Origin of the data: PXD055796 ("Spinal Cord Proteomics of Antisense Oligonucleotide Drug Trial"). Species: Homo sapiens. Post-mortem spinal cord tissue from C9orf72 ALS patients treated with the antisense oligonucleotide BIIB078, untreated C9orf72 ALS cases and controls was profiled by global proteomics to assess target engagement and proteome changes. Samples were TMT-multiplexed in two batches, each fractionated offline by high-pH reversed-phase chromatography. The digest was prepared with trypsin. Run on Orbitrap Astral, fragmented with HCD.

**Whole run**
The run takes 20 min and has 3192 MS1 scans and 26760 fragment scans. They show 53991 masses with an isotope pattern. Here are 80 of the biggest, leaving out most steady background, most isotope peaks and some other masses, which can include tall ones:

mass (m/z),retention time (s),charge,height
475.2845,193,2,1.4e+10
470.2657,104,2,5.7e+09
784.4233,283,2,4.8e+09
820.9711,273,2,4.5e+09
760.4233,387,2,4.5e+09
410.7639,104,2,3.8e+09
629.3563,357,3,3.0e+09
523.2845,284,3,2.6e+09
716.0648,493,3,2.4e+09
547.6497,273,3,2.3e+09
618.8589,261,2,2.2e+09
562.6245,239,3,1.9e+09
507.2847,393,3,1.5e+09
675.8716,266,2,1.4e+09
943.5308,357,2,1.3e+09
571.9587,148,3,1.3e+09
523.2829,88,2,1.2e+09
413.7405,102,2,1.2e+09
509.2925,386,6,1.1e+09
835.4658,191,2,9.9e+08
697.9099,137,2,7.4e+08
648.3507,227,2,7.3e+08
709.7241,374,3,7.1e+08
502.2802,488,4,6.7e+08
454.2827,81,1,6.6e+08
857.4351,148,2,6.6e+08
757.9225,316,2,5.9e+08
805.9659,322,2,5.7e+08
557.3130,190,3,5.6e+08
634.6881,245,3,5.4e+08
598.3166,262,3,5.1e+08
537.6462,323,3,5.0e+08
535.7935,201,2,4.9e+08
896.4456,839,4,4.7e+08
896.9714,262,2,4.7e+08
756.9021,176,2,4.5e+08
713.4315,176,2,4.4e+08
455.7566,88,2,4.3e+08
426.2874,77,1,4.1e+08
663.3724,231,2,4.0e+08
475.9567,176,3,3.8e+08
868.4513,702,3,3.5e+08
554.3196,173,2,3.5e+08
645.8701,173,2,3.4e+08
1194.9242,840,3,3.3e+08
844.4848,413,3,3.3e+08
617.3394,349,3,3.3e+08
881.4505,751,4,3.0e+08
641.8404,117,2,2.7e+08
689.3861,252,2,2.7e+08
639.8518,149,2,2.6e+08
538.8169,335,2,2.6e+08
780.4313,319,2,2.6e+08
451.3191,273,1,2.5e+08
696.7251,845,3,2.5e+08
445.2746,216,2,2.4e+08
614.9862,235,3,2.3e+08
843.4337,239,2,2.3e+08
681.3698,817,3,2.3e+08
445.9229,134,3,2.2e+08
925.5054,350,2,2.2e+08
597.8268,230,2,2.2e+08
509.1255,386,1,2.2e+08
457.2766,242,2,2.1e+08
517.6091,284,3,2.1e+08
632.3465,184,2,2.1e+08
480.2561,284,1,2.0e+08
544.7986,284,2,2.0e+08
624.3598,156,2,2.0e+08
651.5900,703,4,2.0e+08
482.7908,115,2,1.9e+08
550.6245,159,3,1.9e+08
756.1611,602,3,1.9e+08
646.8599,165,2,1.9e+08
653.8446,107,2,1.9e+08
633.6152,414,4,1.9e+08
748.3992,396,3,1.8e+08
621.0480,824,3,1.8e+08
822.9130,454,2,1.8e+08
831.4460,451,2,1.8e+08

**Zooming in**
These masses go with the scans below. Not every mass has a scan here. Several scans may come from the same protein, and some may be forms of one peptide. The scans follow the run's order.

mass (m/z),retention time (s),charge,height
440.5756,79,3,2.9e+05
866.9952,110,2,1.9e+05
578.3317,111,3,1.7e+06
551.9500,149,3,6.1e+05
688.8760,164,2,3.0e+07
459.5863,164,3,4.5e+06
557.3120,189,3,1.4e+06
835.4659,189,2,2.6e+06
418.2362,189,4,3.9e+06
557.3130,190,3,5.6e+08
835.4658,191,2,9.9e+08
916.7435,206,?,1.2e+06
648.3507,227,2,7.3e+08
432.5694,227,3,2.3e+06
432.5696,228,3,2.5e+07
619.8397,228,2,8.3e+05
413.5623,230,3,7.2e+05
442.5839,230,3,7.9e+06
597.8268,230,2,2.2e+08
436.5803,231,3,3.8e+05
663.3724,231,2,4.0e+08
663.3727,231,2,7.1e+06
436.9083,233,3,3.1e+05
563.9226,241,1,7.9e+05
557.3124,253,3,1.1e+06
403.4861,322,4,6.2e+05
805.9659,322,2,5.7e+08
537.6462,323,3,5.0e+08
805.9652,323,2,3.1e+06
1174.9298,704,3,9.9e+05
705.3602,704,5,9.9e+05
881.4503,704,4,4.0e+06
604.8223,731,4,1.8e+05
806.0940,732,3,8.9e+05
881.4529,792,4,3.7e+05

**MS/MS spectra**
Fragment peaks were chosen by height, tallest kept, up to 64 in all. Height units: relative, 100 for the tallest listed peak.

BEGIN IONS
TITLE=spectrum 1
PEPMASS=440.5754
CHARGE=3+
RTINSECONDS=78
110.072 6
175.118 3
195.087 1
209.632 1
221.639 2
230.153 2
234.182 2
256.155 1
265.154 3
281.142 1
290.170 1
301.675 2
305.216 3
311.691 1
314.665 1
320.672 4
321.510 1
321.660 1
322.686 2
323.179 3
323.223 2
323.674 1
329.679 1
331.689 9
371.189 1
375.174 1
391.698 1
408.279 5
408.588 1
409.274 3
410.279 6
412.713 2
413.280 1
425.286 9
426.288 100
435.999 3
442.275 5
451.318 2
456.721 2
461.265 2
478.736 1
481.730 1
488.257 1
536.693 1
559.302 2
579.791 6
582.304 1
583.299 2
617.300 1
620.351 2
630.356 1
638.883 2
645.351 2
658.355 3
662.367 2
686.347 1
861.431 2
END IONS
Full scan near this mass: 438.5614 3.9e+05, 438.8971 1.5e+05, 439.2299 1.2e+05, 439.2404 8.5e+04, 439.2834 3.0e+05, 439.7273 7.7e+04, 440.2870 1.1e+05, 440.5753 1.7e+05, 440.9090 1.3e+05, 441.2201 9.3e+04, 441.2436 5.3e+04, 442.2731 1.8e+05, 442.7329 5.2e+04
Sequence: [TMTpro]-HSEPSRFR
P(correct): 75%
Protein: Neurofilament light polypeptide (NEFL, P07196), if the peptide is right
Fragment ions: 110.072 = imm. H | 175.118 = y1 | 221.639 = b1++ | 256.155 = b2-H2O++ | 265.154 = b2++ | 320.672 = b3-H2O++ | 322.686 = y5-H2O++ | 323.179 = y5-NH3++ | 329.679 = b3++ | 331.689 = y5++ | 412.713 = b5-H2O++ | 442.275 = b1 | 461.265 = y3-NH3 | 488.257 = int PSRF | 630.356 = a3 | 645.351 = y5-NH3 | 658.355 = b3 | 662.367 = y5 | 861.431 = y7-NH3

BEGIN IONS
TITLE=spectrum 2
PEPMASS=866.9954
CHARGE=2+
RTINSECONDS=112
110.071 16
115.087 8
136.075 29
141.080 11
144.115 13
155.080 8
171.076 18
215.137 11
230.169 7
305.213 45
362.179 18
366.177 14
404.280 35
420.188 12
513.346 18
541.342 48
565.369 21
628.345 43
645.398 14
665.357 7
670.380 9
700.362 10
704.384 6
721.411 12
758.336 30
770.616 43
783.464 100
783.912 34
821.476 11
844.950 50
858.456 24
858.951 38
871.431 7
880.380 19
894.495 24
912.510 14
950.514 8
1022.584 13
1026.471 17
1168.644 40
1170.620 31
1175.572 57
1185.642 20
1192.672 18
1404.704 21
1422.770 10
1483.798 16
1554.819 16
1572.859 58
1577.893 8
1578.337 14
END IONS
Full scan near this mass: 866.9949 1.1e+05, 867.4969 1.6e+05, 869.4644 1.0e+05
Sequence: [TMTpro]-VHELEQQNK[TMTpro]
P(correct): 99%
Protein: Neurofilament light polypeptide (NEFL, P07196)
Fragment ions: 110.071 = imm. H | 305.213 = cleaved tag | 404.280 = b1 | 513.346 = a2 | 541.342 = b2 | 565.369 = y2 | 665.357 = y8++ | 670.380 = b3 | 783.464 = b4 | 821.476 = y4 | 894.495 = b5-H2O | 912.510 = b5 | 950.514 = y5 | 1168.644 = b7 | 1192.672 = y7

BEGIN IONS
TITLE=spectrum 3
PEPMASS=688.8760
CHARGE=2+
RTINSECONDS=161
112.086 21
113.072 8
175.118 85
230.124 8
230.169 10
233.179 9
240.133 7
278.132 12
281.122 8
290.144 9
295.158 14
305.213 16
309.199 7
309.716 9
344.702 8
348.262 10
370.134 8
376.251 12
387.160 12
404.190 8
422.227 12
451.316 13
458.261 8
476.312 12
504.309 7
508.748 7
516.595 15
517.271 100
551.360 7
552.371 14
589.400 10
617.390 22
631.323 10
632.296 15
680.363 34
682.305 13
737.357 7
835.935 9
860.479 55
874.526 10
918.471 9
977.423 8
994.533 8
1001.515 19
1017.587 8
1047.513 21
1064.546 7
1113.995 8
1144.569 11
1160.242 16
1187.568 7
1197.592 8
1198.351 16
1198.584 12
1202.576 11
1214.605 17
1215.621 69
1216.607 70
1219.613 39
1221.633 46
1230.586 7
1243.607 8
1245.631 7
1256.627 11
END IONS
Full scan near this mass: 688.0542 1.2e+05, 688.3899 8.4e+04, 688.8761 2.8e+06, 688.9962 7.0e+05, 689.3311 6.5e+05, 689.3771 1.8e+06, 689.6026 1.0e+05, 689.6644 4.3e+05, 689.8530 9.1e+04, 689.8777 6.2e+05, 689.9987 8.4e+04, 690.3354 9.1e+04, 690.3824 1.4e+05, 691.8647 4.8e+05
Sequence: [TMTpro]-AQLQDLNDR
P(correct): 99%
Protein: Neurofilament light polypeptide (NEFL, P07196)
Fragment ions: 112.086 = imm. R-NH3 | 175.118 = y1 | 290.144 = y2 | 305.213 = cleaved tag | 376.251 = b1 | 387.160 = y3-NH3 | 404.190 = y3 | 476.312 = a2 | 504.309 = b2 | 517.271 = y4 | 589.400 = a3 | 617.390 = b3 | 632.296 = y5 | 680.363 = parent-NH3++ | 860.479 = b5

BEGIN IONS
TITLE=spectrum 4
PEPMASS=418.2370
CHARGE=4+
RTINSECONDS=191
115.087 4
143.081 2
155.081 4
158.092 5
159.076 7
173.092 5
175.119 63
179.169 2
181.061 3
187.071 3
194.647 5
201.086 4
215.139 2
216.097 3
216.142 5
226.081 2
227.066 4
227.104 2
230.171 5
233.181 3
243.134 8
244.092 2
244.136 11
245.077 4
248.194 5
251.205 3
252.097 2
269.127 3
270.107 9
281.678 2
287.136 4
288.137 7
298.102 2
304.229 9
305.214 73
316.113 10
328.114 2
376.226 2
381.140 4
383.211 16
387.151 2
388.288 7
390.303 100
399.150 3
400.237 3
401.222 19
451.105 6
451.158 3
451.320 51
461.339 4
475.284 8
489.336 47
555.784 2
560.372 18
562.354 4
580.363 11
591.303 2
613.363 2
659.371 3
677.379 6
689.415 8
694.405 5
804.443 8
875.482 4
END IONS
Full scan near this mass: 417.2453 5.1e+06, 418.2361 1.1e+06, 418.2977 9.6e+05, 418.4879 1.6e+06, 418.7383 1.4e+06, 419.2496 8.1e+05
Sequence: [TMTpro]-LAAEDATNEK[TMTpro]
P(correct): 99%
Protein: Neurofilament light polypeptide (NEFL, P07196)
Fragment ions: 115.087 = int AA-CO | 143.081 = int AA | 155.081 = int AT-H2O | 159.076 = int DA-CO | 173.092 = int AT | 187.071 = int DA | 201.086 = int AE | 216.097 = int TN | 226.081 = int NE-H2O | 227.066 = int ED-H2O | 244.092 = int NE | 245.077 = int ED | 269.127 = int ATN-H2O | 281.678 = y2-H2O++ | 287.136 = int ATN | 298.102 = int AED-H2O | 305.214 = cleaved tag | 316.113 = int AED | 387.151 = int AAED | 390.303 = a1 | 451.320 = y1 | 461.339 = a2 | 489.336 = b2 | 555.784 = y7++ | 560.372 = b3 | 562.354 = y2-H2O | 580.363 = y2 | 591.303 = y8++ | 677.379 = y3-NH3 | 689.415 = b4 | 694.405 = y3 | 804.443 = b5 | 875.482 = b6

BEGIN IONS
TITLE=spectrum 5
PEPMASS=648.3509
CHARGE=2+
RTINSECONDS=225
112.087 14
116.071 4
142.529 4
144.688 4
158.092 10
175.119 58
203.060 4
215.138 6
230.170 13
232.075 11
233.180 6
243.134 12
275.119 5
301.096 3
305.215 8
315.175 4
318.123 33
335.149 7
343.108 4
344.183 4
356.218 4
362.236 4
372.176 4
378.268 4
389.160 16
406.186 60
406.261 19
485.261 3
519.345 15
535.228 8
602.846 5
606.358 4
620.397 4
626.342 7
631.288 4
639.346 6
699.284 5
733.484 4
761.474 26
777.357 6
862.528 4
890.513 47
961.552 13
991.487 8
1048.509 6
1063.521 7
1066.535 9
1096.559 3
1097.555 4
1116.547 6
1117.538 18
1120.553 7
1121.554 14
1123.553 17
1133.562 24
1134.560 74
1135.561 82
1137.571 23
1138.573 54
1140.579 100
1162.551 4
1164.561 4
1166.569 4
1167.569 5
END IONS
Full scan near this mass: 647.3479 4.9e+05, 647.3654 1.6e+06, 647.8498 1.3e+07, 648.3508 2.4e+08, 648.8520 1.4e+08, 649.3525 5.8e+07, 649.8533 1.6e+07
Sequence: [TMTpro]-TLEIEAC[Carbamidomethyl]R
P(correct): 99%
Protein: Neurofilament light polypeptide (NEFL, P07196)
Fragment ions: 112.087 = imm. R-NH3 | 158.092 = y1-NH3 | 175.119 = y1 | 305.215 = cleaved tag | 318.123 = y2-NH3 | 335.149 = y2 | 356.218 = int LEI | 372.176 = int EIE | 378.268 = a1 | 389.160 = y3-NH3 | 406.186 = y3 | 406.261 = b1 | 485.261 = int LEIE | 519.345 = b2 | 535.228 = y4 | 620.397 = a3 | 631.288 = y5-NH3 | 639.346 = parent-H2O++ | 761.474 = b4 | 777.357 = y6 | 890.513 = b5 | 961.552 = b6

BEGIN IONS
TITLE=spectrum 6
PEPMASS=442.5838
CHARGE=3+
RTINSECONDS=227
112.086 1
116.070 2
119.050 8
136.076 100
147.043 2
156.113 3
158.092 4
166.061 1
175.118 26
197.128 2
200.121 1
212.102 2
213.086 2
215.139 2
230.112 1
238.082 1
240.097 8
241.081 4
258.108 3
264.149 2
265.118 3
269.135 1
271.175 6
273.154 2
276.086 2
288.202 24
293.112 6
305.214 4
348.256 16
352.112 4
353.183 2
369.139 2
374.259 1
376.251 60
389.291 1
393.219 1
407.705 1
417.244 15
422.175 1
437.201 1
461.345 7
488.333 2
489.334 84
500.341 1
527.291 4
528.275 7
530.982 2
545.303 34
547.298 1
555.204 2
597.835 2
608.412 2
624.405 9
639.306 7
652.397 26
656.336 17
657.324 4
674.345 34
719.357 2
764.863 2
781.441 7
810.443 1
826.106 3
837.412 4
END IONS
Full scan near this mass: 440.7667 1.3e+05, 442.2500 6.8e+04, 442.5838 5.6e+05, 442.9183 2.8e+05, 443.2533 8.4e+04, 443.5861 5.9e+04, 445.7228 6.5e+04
Sequence: [TMTpro]-ALYEQEIR
P(correct): 99%
Protein: Neurofilament light polypeptide (NEFL, P07196)
Fragment ions: 112.086 = imm. R-NH3 | 136.076 = imm. Y | 158.092 = y1-NH3 | 175.118 = y1 | 200.121 = y3-H2O++ | 230.112 = int EQ-CO | 240.097 = int EQ-H2O | 258.108 = int EQ | 264.149 = y4-H2O++ | 265.118 = int YE-CO | 271.175 = y2-NH3 | 273.154 = y4++ | 288.202 = y2 | 293.112 = int YE | 305.214 = cleaved tag | 348.256 = a1 | 376.251 = b1 | 417.244 = y3 | 489.334 = b2 | 527.291 = y4-H2O | 528.275 = y4-NH3 | 545.303 = y4 | 624.405 = a3 | 652.397 = b3 | 656.336 = y5-H2O | 657.324 = y5-NH3 | 674.345 = y5 | 781.441 = b4 | 837.412 = y6

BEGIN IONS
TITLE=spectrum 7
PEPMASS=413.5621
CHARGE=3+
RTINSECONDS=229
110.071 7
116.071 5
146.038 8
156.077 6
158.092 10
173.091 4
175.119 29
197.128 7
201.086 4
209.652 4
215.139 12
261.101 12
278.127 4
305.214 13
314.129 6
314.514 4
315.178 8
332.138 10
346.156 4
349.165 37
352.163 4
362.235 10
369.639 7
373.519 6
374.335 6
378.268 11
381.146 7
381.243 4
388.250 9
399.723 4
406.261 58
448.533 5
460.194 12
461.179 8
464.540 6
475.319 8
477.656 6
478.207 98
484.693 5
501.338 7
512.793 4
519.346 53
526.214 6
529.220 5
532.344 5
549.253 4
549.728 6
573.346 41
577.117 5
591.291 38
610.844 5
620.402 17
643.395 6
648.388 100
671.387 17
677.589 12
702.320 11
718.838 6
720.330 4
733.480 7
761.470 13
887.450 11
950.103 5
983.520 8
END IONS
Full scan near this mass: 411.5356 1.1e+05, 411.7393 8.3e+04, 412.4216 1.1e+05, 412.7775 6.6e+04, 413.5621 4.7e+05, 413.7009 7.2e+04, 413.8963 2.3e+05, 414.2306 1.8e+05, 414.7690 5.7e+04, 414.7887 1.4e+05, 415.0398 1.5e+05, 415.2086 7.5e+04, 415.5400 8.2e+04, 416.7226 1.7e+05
Against scan 5, this peptide measures about 57.02 Da lighter. Shared peaks include that scan's b1, b2, b4 and y1. Shifted by that mass: scan 5's y2 to 278.127, y3 to 349.165, y4 to 478.207, y6 to 720.330.
Sequence: [TMTpro]-TLEIEACR
P(correct): 99%
Protein: Neurofilament light polypeptide (NEFL, P07196)
Fragment ions: 158.092 = y1-NH3 | 173.091 = int EA-CO | 175.119 = y1 | 201.086 = int EA | 261.101 = y2-NH3 | 278.127 = y2 | 305.214 = cleaved tag | 332.138 = y3-NH3 | 349.165 = y3 | 378.268 = a1 | 406.261 = b1 | 460.194 = y4-H2O | 461.179 = y4-NH3 | 478.207 = y4 | 501.338 = b2-H2O | 519.346 = b2 | 591.291 = y5 | 648.388 = b3 | 702.320 = y6-H2O | 720.330 = y6 | 733.480 = a4 | 761.470 = b4

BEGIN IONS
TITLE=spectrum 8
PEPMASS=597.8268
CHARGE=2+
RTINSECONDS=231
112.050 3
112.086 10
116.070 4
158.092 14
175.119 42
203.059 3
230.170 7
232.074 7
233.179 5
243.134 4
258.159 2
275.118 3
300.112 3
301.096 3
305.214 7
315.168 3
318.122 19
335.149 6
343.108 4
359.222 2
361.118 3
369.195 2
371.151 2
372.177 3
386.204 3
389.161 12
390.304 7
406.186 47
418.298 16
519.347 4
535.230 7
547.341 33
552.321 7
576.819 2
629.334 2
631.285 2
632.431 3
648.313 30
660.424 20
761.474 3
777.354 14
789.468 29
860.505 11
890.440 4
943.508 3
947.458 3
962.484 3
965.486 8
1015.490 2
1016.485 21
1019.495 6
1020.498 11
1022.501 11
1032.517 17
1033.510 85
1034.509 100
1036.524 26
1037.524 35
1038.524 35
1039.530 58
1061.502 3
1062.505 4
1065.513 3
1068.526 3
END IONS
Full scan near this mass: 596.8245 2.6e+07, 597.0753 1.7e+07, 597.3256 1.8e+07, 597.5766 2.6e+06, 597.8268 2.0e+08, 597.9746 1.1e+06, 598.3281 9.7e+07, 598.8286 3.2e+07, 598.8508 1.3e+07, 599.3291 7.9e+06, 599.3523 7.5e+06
Against scan 5, this peptide measures about 101.05 Da lighter. The peaks in common include that scan's y1, y2, y3, y4 and y6. Moved by the same mass: scan 5's b2 to 418.298 (b1 here), b4 to 660.424 (b3 here), b5 to 789.468 (b4 here), b6 to 860.505 (b5 here).
Sequence: [TMTpro]-LEIEAC[Carbamidomethyl]R
P(correct): 99%
Protein: Neurofilament light polypeptide (NEFL, P07196)
Fragment ions: 112.086 = imm. R-NH3 | 158.092 = y1-NH3 | 175.119 = y1 | 305.214 = cleaved tag | 318.122 = y2-NH3 | 335.149 = y2 | 343.108 = int EAC[Carbamidomethyl]-H2O | 361.118 = int EAC[Carbamidomethyl] | 372.177 = int EIE | 389.161 = y3-NH3 | 390.304 = a1 | 406.186 = y3 | 418.298 = b1 | 519.347 = a2 | 535.230 = y4 | 547.341 = b2 | 631.285 = y5-NH3 | 632.431 = a3 | 648.313 = y5 | 660.424 = b3 | 761.474 = a4 | 777.354 = y6 | 789.468 = b4 | 860.505 = b5

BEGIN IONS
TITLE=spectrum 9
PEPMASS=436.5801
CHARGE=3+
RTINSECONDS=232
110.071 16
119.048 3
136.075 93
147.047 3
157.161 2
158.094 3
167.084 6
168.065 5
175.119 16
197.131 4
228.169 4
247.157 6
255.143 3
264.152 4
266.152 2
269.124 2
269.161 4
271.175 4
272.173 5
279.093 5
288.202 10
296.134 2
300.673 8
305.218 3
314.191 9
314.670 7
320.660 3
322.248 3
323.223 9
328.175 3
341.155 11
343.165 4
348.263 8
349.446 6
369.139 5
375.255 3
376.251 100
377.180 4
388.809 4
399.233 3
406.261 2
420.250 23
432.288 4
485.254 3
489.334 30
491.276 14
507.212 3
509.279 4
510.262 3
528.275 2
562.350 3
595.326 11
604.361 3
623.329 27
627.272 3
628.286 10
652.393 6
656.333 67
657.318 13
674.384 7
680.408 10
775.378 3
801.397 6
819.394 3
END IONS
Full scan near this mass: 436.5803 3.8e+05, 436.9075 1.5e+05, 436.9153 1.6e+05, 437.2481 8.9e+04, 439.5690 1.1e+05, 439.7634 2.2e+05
Relative to scan 6, the neutral mass is about 18.01 Da lighter. The peaks in common include scan 6's b1, b2, b3, y1 and y2. Moved by the same mass, divided by the ion's charge: that scan's y3 to 399.233, y4++ to 264.152, y5 to 656.333, y6 to 819.394.
Sequence: [TMTpro]-ALYEQE[Dehydrated]IR
P(correct): 85%
Protein: Neurofilament light polypeptide (NEFL, P07196)
Fragment ions: 136.075 = imm. Y | 158.094 = y1-NH3 | 175.119 = y1 | 255.143 = y4-H2O++ | 264.152 = y4++ | 271.175 = y2-NH3 | 288.202 = y2 | 369.139 = int EQE[Dehydrated] | 376.251 = b1 | 399.233 = y3 | 489.334 = b2 | 509.279 = y4-H2O | 510.262 = y4-NH3 | 652.393 = b3 | 656.333 = y5 | 801.397 = y6-H2O | 819.394 = y6

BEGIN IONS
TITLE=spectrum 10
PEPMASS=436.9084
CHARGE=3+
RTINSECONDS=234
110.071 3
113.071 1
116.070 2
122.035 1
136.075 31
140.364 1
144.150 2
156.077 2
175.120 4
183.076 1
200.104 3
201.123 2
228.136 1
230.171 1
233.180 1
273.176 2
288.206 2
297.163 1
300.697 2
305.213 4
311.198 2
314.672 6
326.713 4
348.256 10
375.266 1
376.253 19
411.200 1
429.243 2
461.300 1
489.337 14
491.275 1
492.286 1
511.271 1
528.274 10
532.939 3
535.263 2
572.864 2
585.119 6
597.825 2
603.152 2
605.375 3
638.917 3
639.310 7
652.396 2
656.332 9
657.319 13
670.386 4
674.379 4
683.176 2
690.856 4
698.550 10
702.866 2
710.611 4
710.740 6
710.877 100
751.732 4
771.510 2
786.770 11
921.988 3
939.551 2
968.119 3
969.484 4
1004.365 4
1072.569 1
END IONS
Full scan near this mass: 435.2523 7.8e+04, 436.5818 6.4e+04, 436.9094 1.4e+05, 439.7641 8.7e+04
Against scan 6, the neutral mass is about 17.03 Da lighter. Shared peaks include that scan's b1, b2, b3, y1 and y2. Moved by the same mass: scan 6's y4 to 528.274, y5 to 657.319.
Sequence: [TMTpro]-ALYEQ[Ammonia-loss]EIR
P(correct): 70%
Protein: Neurofilament light polypeptide (NEFL, P07196), if the peptide is right
Fragment ions: 136.075 = imm. Y | 175.120 = y1 | 288.206 = y2 | 305.213 = cleaved tag | 348.256 = a1 | 376.253 = b1 | 489.337 = b2 | 528.274 = y4 | 639.310 = y5-H2O | 652.396 = b3 | 657.319 = y5

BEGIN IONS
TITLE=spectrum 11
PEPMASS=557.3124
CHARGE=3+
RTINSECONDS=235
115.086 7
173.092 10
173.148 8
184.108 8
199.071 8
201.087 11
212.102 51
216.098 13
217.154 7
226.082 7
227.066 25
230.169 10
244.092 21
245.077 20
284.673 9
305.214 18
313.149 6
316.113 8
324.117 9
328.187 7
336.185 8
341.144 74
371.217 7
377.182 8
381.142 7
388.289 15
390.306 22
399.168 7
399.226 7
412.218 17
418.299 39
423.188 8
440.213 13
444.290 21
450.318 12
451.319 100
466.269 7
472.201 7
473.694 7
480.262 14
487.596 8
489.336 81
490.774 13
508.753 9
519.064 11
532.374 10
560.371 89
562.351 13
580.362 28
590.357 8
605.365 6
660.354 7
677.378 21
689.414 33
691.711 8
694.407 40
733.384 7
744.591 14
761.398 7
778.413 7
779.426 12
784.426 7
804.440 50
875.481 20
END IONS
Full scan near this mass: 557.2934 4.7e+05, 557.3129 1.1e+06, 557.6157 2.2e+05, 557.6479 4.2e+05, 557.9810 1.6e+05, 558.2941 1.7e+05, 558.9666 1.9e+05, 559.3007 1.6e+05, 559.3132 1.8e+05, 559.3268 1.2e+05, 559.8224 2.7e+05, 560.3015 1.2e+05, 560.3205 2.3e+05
The same neutral mass as scan 4, at another charge. Shared peaks include that scan's b2, b3, b4, b5, b6, y1, y2 and y3.
Sequence: [TMTpro]-LAAEDATNEK[TMTpro]
P(correct): 99%
Protein: Neurofilament light polypeptide (NEFL, P07196)
Fragment ions: 173.092 = int AT | 201.087 = int AE | 216.098 = int TN | 226.082 = int NE-H2O | 227.066 = int ED-H2O | 244.092 = int NE | 245.077 = int ED | 305.214 = cleaved tag | 316.113 = int AED | 390.306 = a1 | 418.299 = b1 | 451.319 = y1 | 489.336 = b2 | 532.374 = a3 | 560.371 = b3 | 562.351 = y2-H2O | 580.362 = y2 | 677.378 = y3-NH3 | 689.414 = b4 | 694.407 = y3 | 804.440 = b5 | 875.481 = b6

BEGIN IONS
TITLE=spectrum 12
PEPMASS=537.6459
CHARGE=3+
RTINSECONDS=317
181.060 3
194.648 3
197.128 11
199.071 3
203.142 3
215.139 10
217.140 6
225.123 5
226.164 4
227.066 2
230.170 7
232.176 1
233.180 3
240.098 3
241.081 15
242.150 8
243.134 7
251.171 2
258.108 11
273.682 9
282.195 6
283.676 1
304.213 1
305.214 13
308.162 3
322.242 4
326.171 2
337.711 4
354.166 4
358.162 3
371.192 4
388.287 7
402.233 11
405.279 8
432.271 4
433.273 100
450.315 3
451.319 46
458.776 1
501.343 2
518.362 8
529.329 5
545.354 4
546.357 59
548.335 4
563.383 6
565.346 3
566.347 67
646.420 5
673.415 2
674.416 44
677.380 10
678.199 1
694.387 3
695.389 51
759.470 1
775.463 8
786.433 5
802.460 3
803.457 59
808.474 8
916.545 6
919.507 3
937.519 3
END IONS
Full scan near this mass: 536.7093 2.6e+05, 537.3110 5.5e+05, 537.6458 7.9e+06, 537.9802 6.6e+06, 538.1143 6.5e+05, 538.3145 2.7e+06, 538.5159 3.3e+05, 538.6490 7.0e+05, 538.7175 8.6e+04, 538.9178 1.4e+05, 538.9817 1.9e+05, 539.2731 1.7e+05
Sequence: [TMTpro]-QLQELEDK[TMTpro]
P(correct): 99%
Protein: Neurofilament light polypeptide (NEFL, P07196)
Fragment ions: 215.139 = int EL-CO | 225.123 = int EL-H2O | 226.164 = y1++ | 240.098 = int QE-H2O | 242.150 = int LQ | 243.134 = int EL | 258.108 = int QE | 283.676 = y2++ | 305.214 = cleaved tag | 358.162 = int LED | 371.192 = int LQE | 405.279 = a1 | 433.273 = b1 | 451.319 = y1 | 518.362 = a2 | 529.329 = b2-NH3 | 546.357 = b2 | 548.335 = y2-H2O | 566.347 = y2 | 646.420 = a3 | 674.416 = b3 | 677.380 = y3-H2O | 695.389 = y3 | 775.463 = a4 | 786.433 = b4-NH3 | 803.457 = b4 | 808.474 = y4 | 916.545 = b5 | 919.507 = y5-H2O | 937.519 = y5

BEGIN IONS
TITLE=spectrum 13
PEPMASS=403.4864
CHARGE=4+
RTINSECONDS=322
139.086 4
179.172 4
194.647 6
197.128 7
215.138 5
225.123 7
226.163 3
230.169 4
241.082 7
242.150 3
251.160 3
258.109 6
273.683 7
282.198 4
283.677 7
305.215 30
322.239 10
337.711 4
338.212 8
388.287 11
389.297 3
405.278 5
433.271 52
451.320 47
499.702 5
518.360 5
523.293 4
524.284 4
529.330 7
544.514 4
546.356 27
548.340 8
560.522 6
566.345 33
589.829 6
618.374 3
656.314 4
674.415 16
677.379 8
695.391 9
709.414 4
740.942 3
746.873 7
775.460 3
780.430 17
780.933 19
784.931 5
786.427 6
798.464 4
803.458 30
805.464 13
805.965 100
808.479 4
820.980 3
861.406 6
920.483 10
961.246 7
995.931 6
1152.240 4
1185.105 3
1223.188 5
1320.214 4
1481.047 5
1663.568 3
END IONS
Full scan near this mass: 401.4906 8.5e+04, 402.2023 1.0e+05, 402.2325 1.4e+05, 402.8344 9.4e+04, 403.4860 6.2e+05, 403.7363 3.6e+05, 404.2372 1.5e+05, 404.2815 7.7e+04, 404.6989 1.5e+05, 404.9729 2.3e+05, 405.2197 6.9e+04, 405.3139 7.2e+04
Same neutral mass as scan 12, at another charge and at about the same time. The peaks in common include scan 12's b3, b4, y1, y1++, y2, y2++, y3 and y4.
Sequence: [TMTpro]-QLQELEDK[TMTpro]
P(correct): 99%
Protein: Neurofilament light polypeptide (NEFL, P07196)
Fragment ions: 226.163 = y1++ | 242.150 = int LQ | 258.109 = int QE | 283.677 = y2++ | 305.215 = cleaved tag | 405.278 = a1 | 433.271 = b1 | 451.320 = y1 | 518.360 = a2 | 524.284 = y6-H2O++ | 529.330 = b2-NH3 | 546.356 = b2 | 548.340 = y2-H2O | 566.345 = y2 | 589.829 = y7++ | 674.415 = b3 | 677.379 = y3-H2O | 695.391 = y3 | 775.460 = a4 | 786.427 = b4-NH3 | 803.458 = b4 | 805.965 = parent++ | 808.479 = y4 | 920.483 = y5-NH3

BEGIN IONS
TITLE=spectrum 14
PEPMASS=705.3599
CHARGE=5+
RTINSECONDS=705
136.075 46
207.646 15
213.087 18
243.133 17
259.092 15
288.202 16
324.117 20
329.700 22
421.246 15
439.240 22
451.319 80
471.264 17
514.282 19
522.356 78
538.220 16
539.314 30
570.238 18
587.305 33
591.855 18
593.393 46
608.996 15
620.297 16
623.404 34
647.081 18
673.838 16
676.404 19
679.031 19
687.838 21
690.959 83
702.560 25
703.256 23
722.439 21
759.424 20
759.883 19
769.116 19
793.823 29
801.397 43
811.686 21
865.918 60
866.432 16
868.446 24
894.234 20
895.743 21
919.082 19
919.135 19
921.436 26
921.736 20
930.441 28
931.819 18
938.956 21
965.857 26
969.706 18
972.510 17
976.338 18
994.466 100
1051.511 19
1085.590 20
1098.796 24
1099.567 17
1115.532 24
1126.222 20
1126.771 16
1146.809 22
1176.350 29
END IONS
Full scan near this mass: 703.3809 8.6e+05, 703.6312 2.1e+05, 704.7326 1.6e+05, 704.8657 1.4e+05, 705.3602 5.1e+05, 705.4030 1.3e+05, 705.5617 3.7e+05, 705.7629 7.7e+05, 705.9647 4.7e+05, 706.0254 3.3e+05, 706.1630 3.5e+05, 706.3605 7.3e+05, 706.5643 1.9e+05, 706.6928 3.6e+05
Sequence: [TMTpro]-SFPSYYTSHVQEEQIEVEETIEAAK[TMTpro]
P(correct): 90%
Protein: Neurofilament light polypeptide (NEFL, P07196)
Fragment ions: 136.075 = imm. Y | 451.319 = y1 | 522.356 = y2 | 539.314 = b2 | 593.393 = y3 | 687.838 = b9++ | 722.439 = y4 | 759.424 = y11-H2O++ | 801.397 = b11++ | 865.918 = b12++ | 868.446 = b5-H2O | 921.436 = b13-H2O++ | 930.441 = b13++ | 994.466 = b14++ | 1115.532 = b16++

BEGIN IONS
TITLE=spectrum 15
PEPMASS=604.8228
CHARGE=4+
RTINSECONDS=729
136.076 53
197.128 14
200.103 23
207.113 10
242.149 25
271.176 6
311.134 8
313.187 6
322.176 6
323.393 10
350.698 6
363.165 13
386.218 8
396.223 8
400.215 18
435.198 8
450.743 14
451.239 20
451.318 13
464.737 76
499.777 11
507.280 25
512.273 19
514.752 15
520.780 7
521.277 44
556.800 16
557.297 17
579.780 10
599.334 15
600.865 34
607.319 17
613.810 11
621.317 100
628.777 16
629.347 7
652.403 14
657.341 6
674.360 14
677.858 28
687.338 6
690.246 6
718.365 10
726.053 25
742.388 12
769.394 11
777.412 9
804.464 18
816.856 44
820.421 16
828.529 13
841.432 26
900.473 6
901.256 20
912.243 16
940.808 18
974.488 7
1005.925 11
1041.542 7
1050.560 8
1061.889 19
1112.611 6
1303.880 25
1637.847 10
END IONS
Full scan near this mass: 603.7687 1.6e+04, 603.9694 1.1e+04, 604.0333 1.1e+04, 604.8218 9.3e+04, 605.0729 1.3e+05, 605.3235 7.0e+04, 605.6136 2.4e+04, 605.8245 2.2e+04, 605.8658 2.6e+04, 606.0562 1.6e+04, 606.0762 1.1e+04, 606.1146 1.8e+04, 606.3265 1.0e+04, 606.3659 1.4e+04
Sequence: [TMTpro]-VHEEEIAELQAQIQYAQI
P(correct): 99%
Protein: Neurofilament light polypeptide (NEFL, P07196)
Fragment ions: 136.076 = imm. Y | 242.149 = y2-H2O | 271.176 = b2++ | 313.187 = y3-H2O | 363.165 = int QYA | 400.215 = b4++ | 464.737 = b5++ | 512.273 = b6-H2O++ | 521.277 = b6++ | 556.800 = b7++ | 557.297 = b7++ 13C | 621.317 = b8++ | 677.858 = b9++ | 718.365 = y6-NH3 | 777.412 = b11++ | 841.432 = b12++ | 1041.542 = b6

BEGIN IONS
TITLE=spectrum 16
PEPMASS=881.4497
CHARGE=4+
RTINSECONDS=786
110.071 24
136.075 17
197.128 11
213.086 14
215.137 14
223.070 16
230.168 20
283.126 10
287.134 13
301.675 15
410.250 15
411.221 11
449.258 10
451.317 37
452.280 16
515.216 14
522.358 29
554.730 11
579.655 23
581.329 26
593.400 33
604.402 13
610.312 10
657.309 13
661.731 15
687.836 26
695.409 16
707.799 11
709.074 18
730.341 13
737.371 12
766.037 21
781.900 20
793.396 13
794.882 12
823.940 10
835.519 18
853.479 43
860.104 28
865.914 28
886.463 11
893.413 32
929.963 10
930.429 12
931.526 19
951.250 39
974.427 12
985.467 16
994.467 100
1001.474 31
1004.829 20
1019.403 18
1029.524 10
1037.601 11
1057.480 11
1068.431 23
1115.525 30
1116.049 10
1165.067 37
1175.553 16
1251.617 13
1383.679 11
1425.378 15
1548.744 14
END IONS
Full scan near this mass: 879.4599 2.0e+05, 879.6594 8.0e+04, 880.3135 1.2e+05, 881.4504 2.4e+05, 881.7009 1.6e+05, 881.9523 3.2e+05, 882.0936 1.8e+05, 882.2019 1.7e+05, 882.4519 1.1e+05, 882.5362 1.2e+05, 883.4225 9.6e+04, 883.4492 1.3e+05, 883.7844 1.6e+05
The same neutral mass as scan 14, in a different charge state. Shared peaks include scan 14's b9++, b12++, b13++, b14++, b16++, y1, y2 and y3.
Sequence: [TMTpro]-SFPSYYTSHVQEEQIEVEETIEAAK[TMTpro]
P(correct): 99%
Protein: Neurofilament light polypeptide (NEFL, P07196)
Fragment ions: 110.071 = imm. H | 136.075 = imm. Y | 451.317 = y1 | 515.216 = int SYYT | 522.358 = y2 | 593.400 = y3 | 687.836 = b9++ | 737.371 = b10++ | 823.940 = y12-NH3++ | 835.519 = y5 | 865.914 = b12++ | 886.463 = b5 | 930.429 = b13++ | 985.467 = b14-H2O++ | 994.467 = b14++ | 1115.525 = b16++ | 1165.067 = b17++

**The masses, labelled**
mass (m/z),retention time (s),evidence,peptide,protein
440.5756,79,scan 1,[TMTpro]-HSEPSRFR (uncertain),"NEFL, if the peptide is right"
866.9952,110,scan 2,[TMTpro]-VHELEQQNK[TMTpro],NEFL
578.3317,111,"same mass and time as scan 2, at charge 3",[TMTpro]-VHELEQQNK[TMTpro],NEFL
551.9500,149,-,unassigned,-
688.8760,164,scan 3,[TMTpro]-AQLQDLNDR,NEFL
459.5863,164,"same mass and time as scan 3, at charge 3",[TMTpro]-AQLQDLNDR,NEFL
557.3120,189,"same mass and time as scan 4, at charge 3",[TMTpro]-LAAEDATNEK[TMTpro],NEFL
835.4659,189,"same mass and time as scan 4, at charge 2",[TMTpro]-LAAEDATNEK[TMTpro],NEFL
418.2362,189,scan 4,[TMTpro]-LAAEDATNEK[TMTpro],NEFL
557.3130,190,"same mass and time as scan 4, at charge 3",[TMTpro]-LAAEDATNEK[TMTpro],NEFL
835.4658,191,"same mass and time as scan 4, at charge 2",[TMTpro]-LAAEDATNEK[TMTpro],NEFL
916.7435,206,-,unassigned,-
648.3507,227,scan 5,[TMTpro]-TLEIEAC[Carbamidomethyl]R,NEFL
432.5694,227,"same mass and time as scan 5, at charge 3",[TMTpro]-TLEIEAC[Carbamidomethyl]R,NEFL
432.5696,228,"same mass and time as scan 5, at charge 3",[TMTpro]-TLEIEAC[Carbamidomethyl]R,NEFL
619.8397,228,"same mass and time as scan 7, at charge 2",[TMTpro]-TLEIEACR,NEFL
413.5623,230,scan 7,[TMTpro]-TLEIEACR,NEFL
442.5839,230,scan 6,[TMTpro]-ALYEQEIR,NEFL
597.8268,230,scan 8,[TMTpro]-LEIEAC[Carbamidomethyl]R,NEFL
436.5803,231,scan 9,[TMTpro]-ALYEQE[Dehydrated]IR,NEFL
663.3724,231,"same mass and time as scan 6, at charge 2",[TMTpro]-ALYEQEIR,NEFL
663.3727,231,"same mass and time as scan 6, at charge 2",[TMTpro]-ALYEQEIR,NEFL
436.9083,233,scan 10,[TMTpro]-ALYEQ[Ammonia-loss]EIR (uncertain),"NEFL, if the peptide is right"
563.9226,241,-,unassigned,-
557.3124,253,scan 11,[TMTpro]-LAAEDATNEK[TMTpro],NEFL
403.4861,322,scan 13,[TMTpro]-QLQELEDK[TMTpro],NEFL
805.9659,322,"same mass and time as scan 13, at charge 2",[TMTpro]-QLQELEDK[TMTpro],NEFL
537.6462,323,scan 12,[TMTpro]-QLQELEDK[TMTpro],NEFL
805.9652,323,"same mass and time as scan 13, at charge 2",[TMTpro]-QLQELEDK[TMTpro],NEFL
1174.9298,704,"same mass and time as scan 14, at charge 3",[TMTpro]-SFPSYYTSHVQEEQIEVEETIEAAK[TMTpro],NEFL
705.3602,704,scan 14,[TMTpro]-SFPSYYTSHVQEEQIEVEETIEAAK[TMTpro],NEFL
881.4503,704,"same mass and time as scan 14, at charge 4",[TMTpro]-SFPSYYTSHVQEEQIEVEETIEAAK[TMTpro],NEFL
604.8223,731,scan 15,[TMTpro]-VHEEEIAELQAQIQYAQI,NEFL
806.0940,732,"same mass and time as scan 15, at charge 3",[TMTpro]-VHEEEIAELQAQIQYAQI,NEFL
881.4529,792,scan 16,[TMTpro]-SFPSYYTSHVQEEQIEVEETIEAAK[TMTpro],NEFL

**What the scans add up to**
- Scans 2, 3, 4, 5, 6, 7, 8, 9, 11, 12, 13, 14, 15 and 16: 9 peptides of Neurofilament light polypeptide (NEFL, P07196). These scans cover residues 92-100, 108-116, 137-144, 148-157, 226-243, 316-323, 332-339 and 438-462 of its 543 residues. Scans 1 and 10 may belong here too.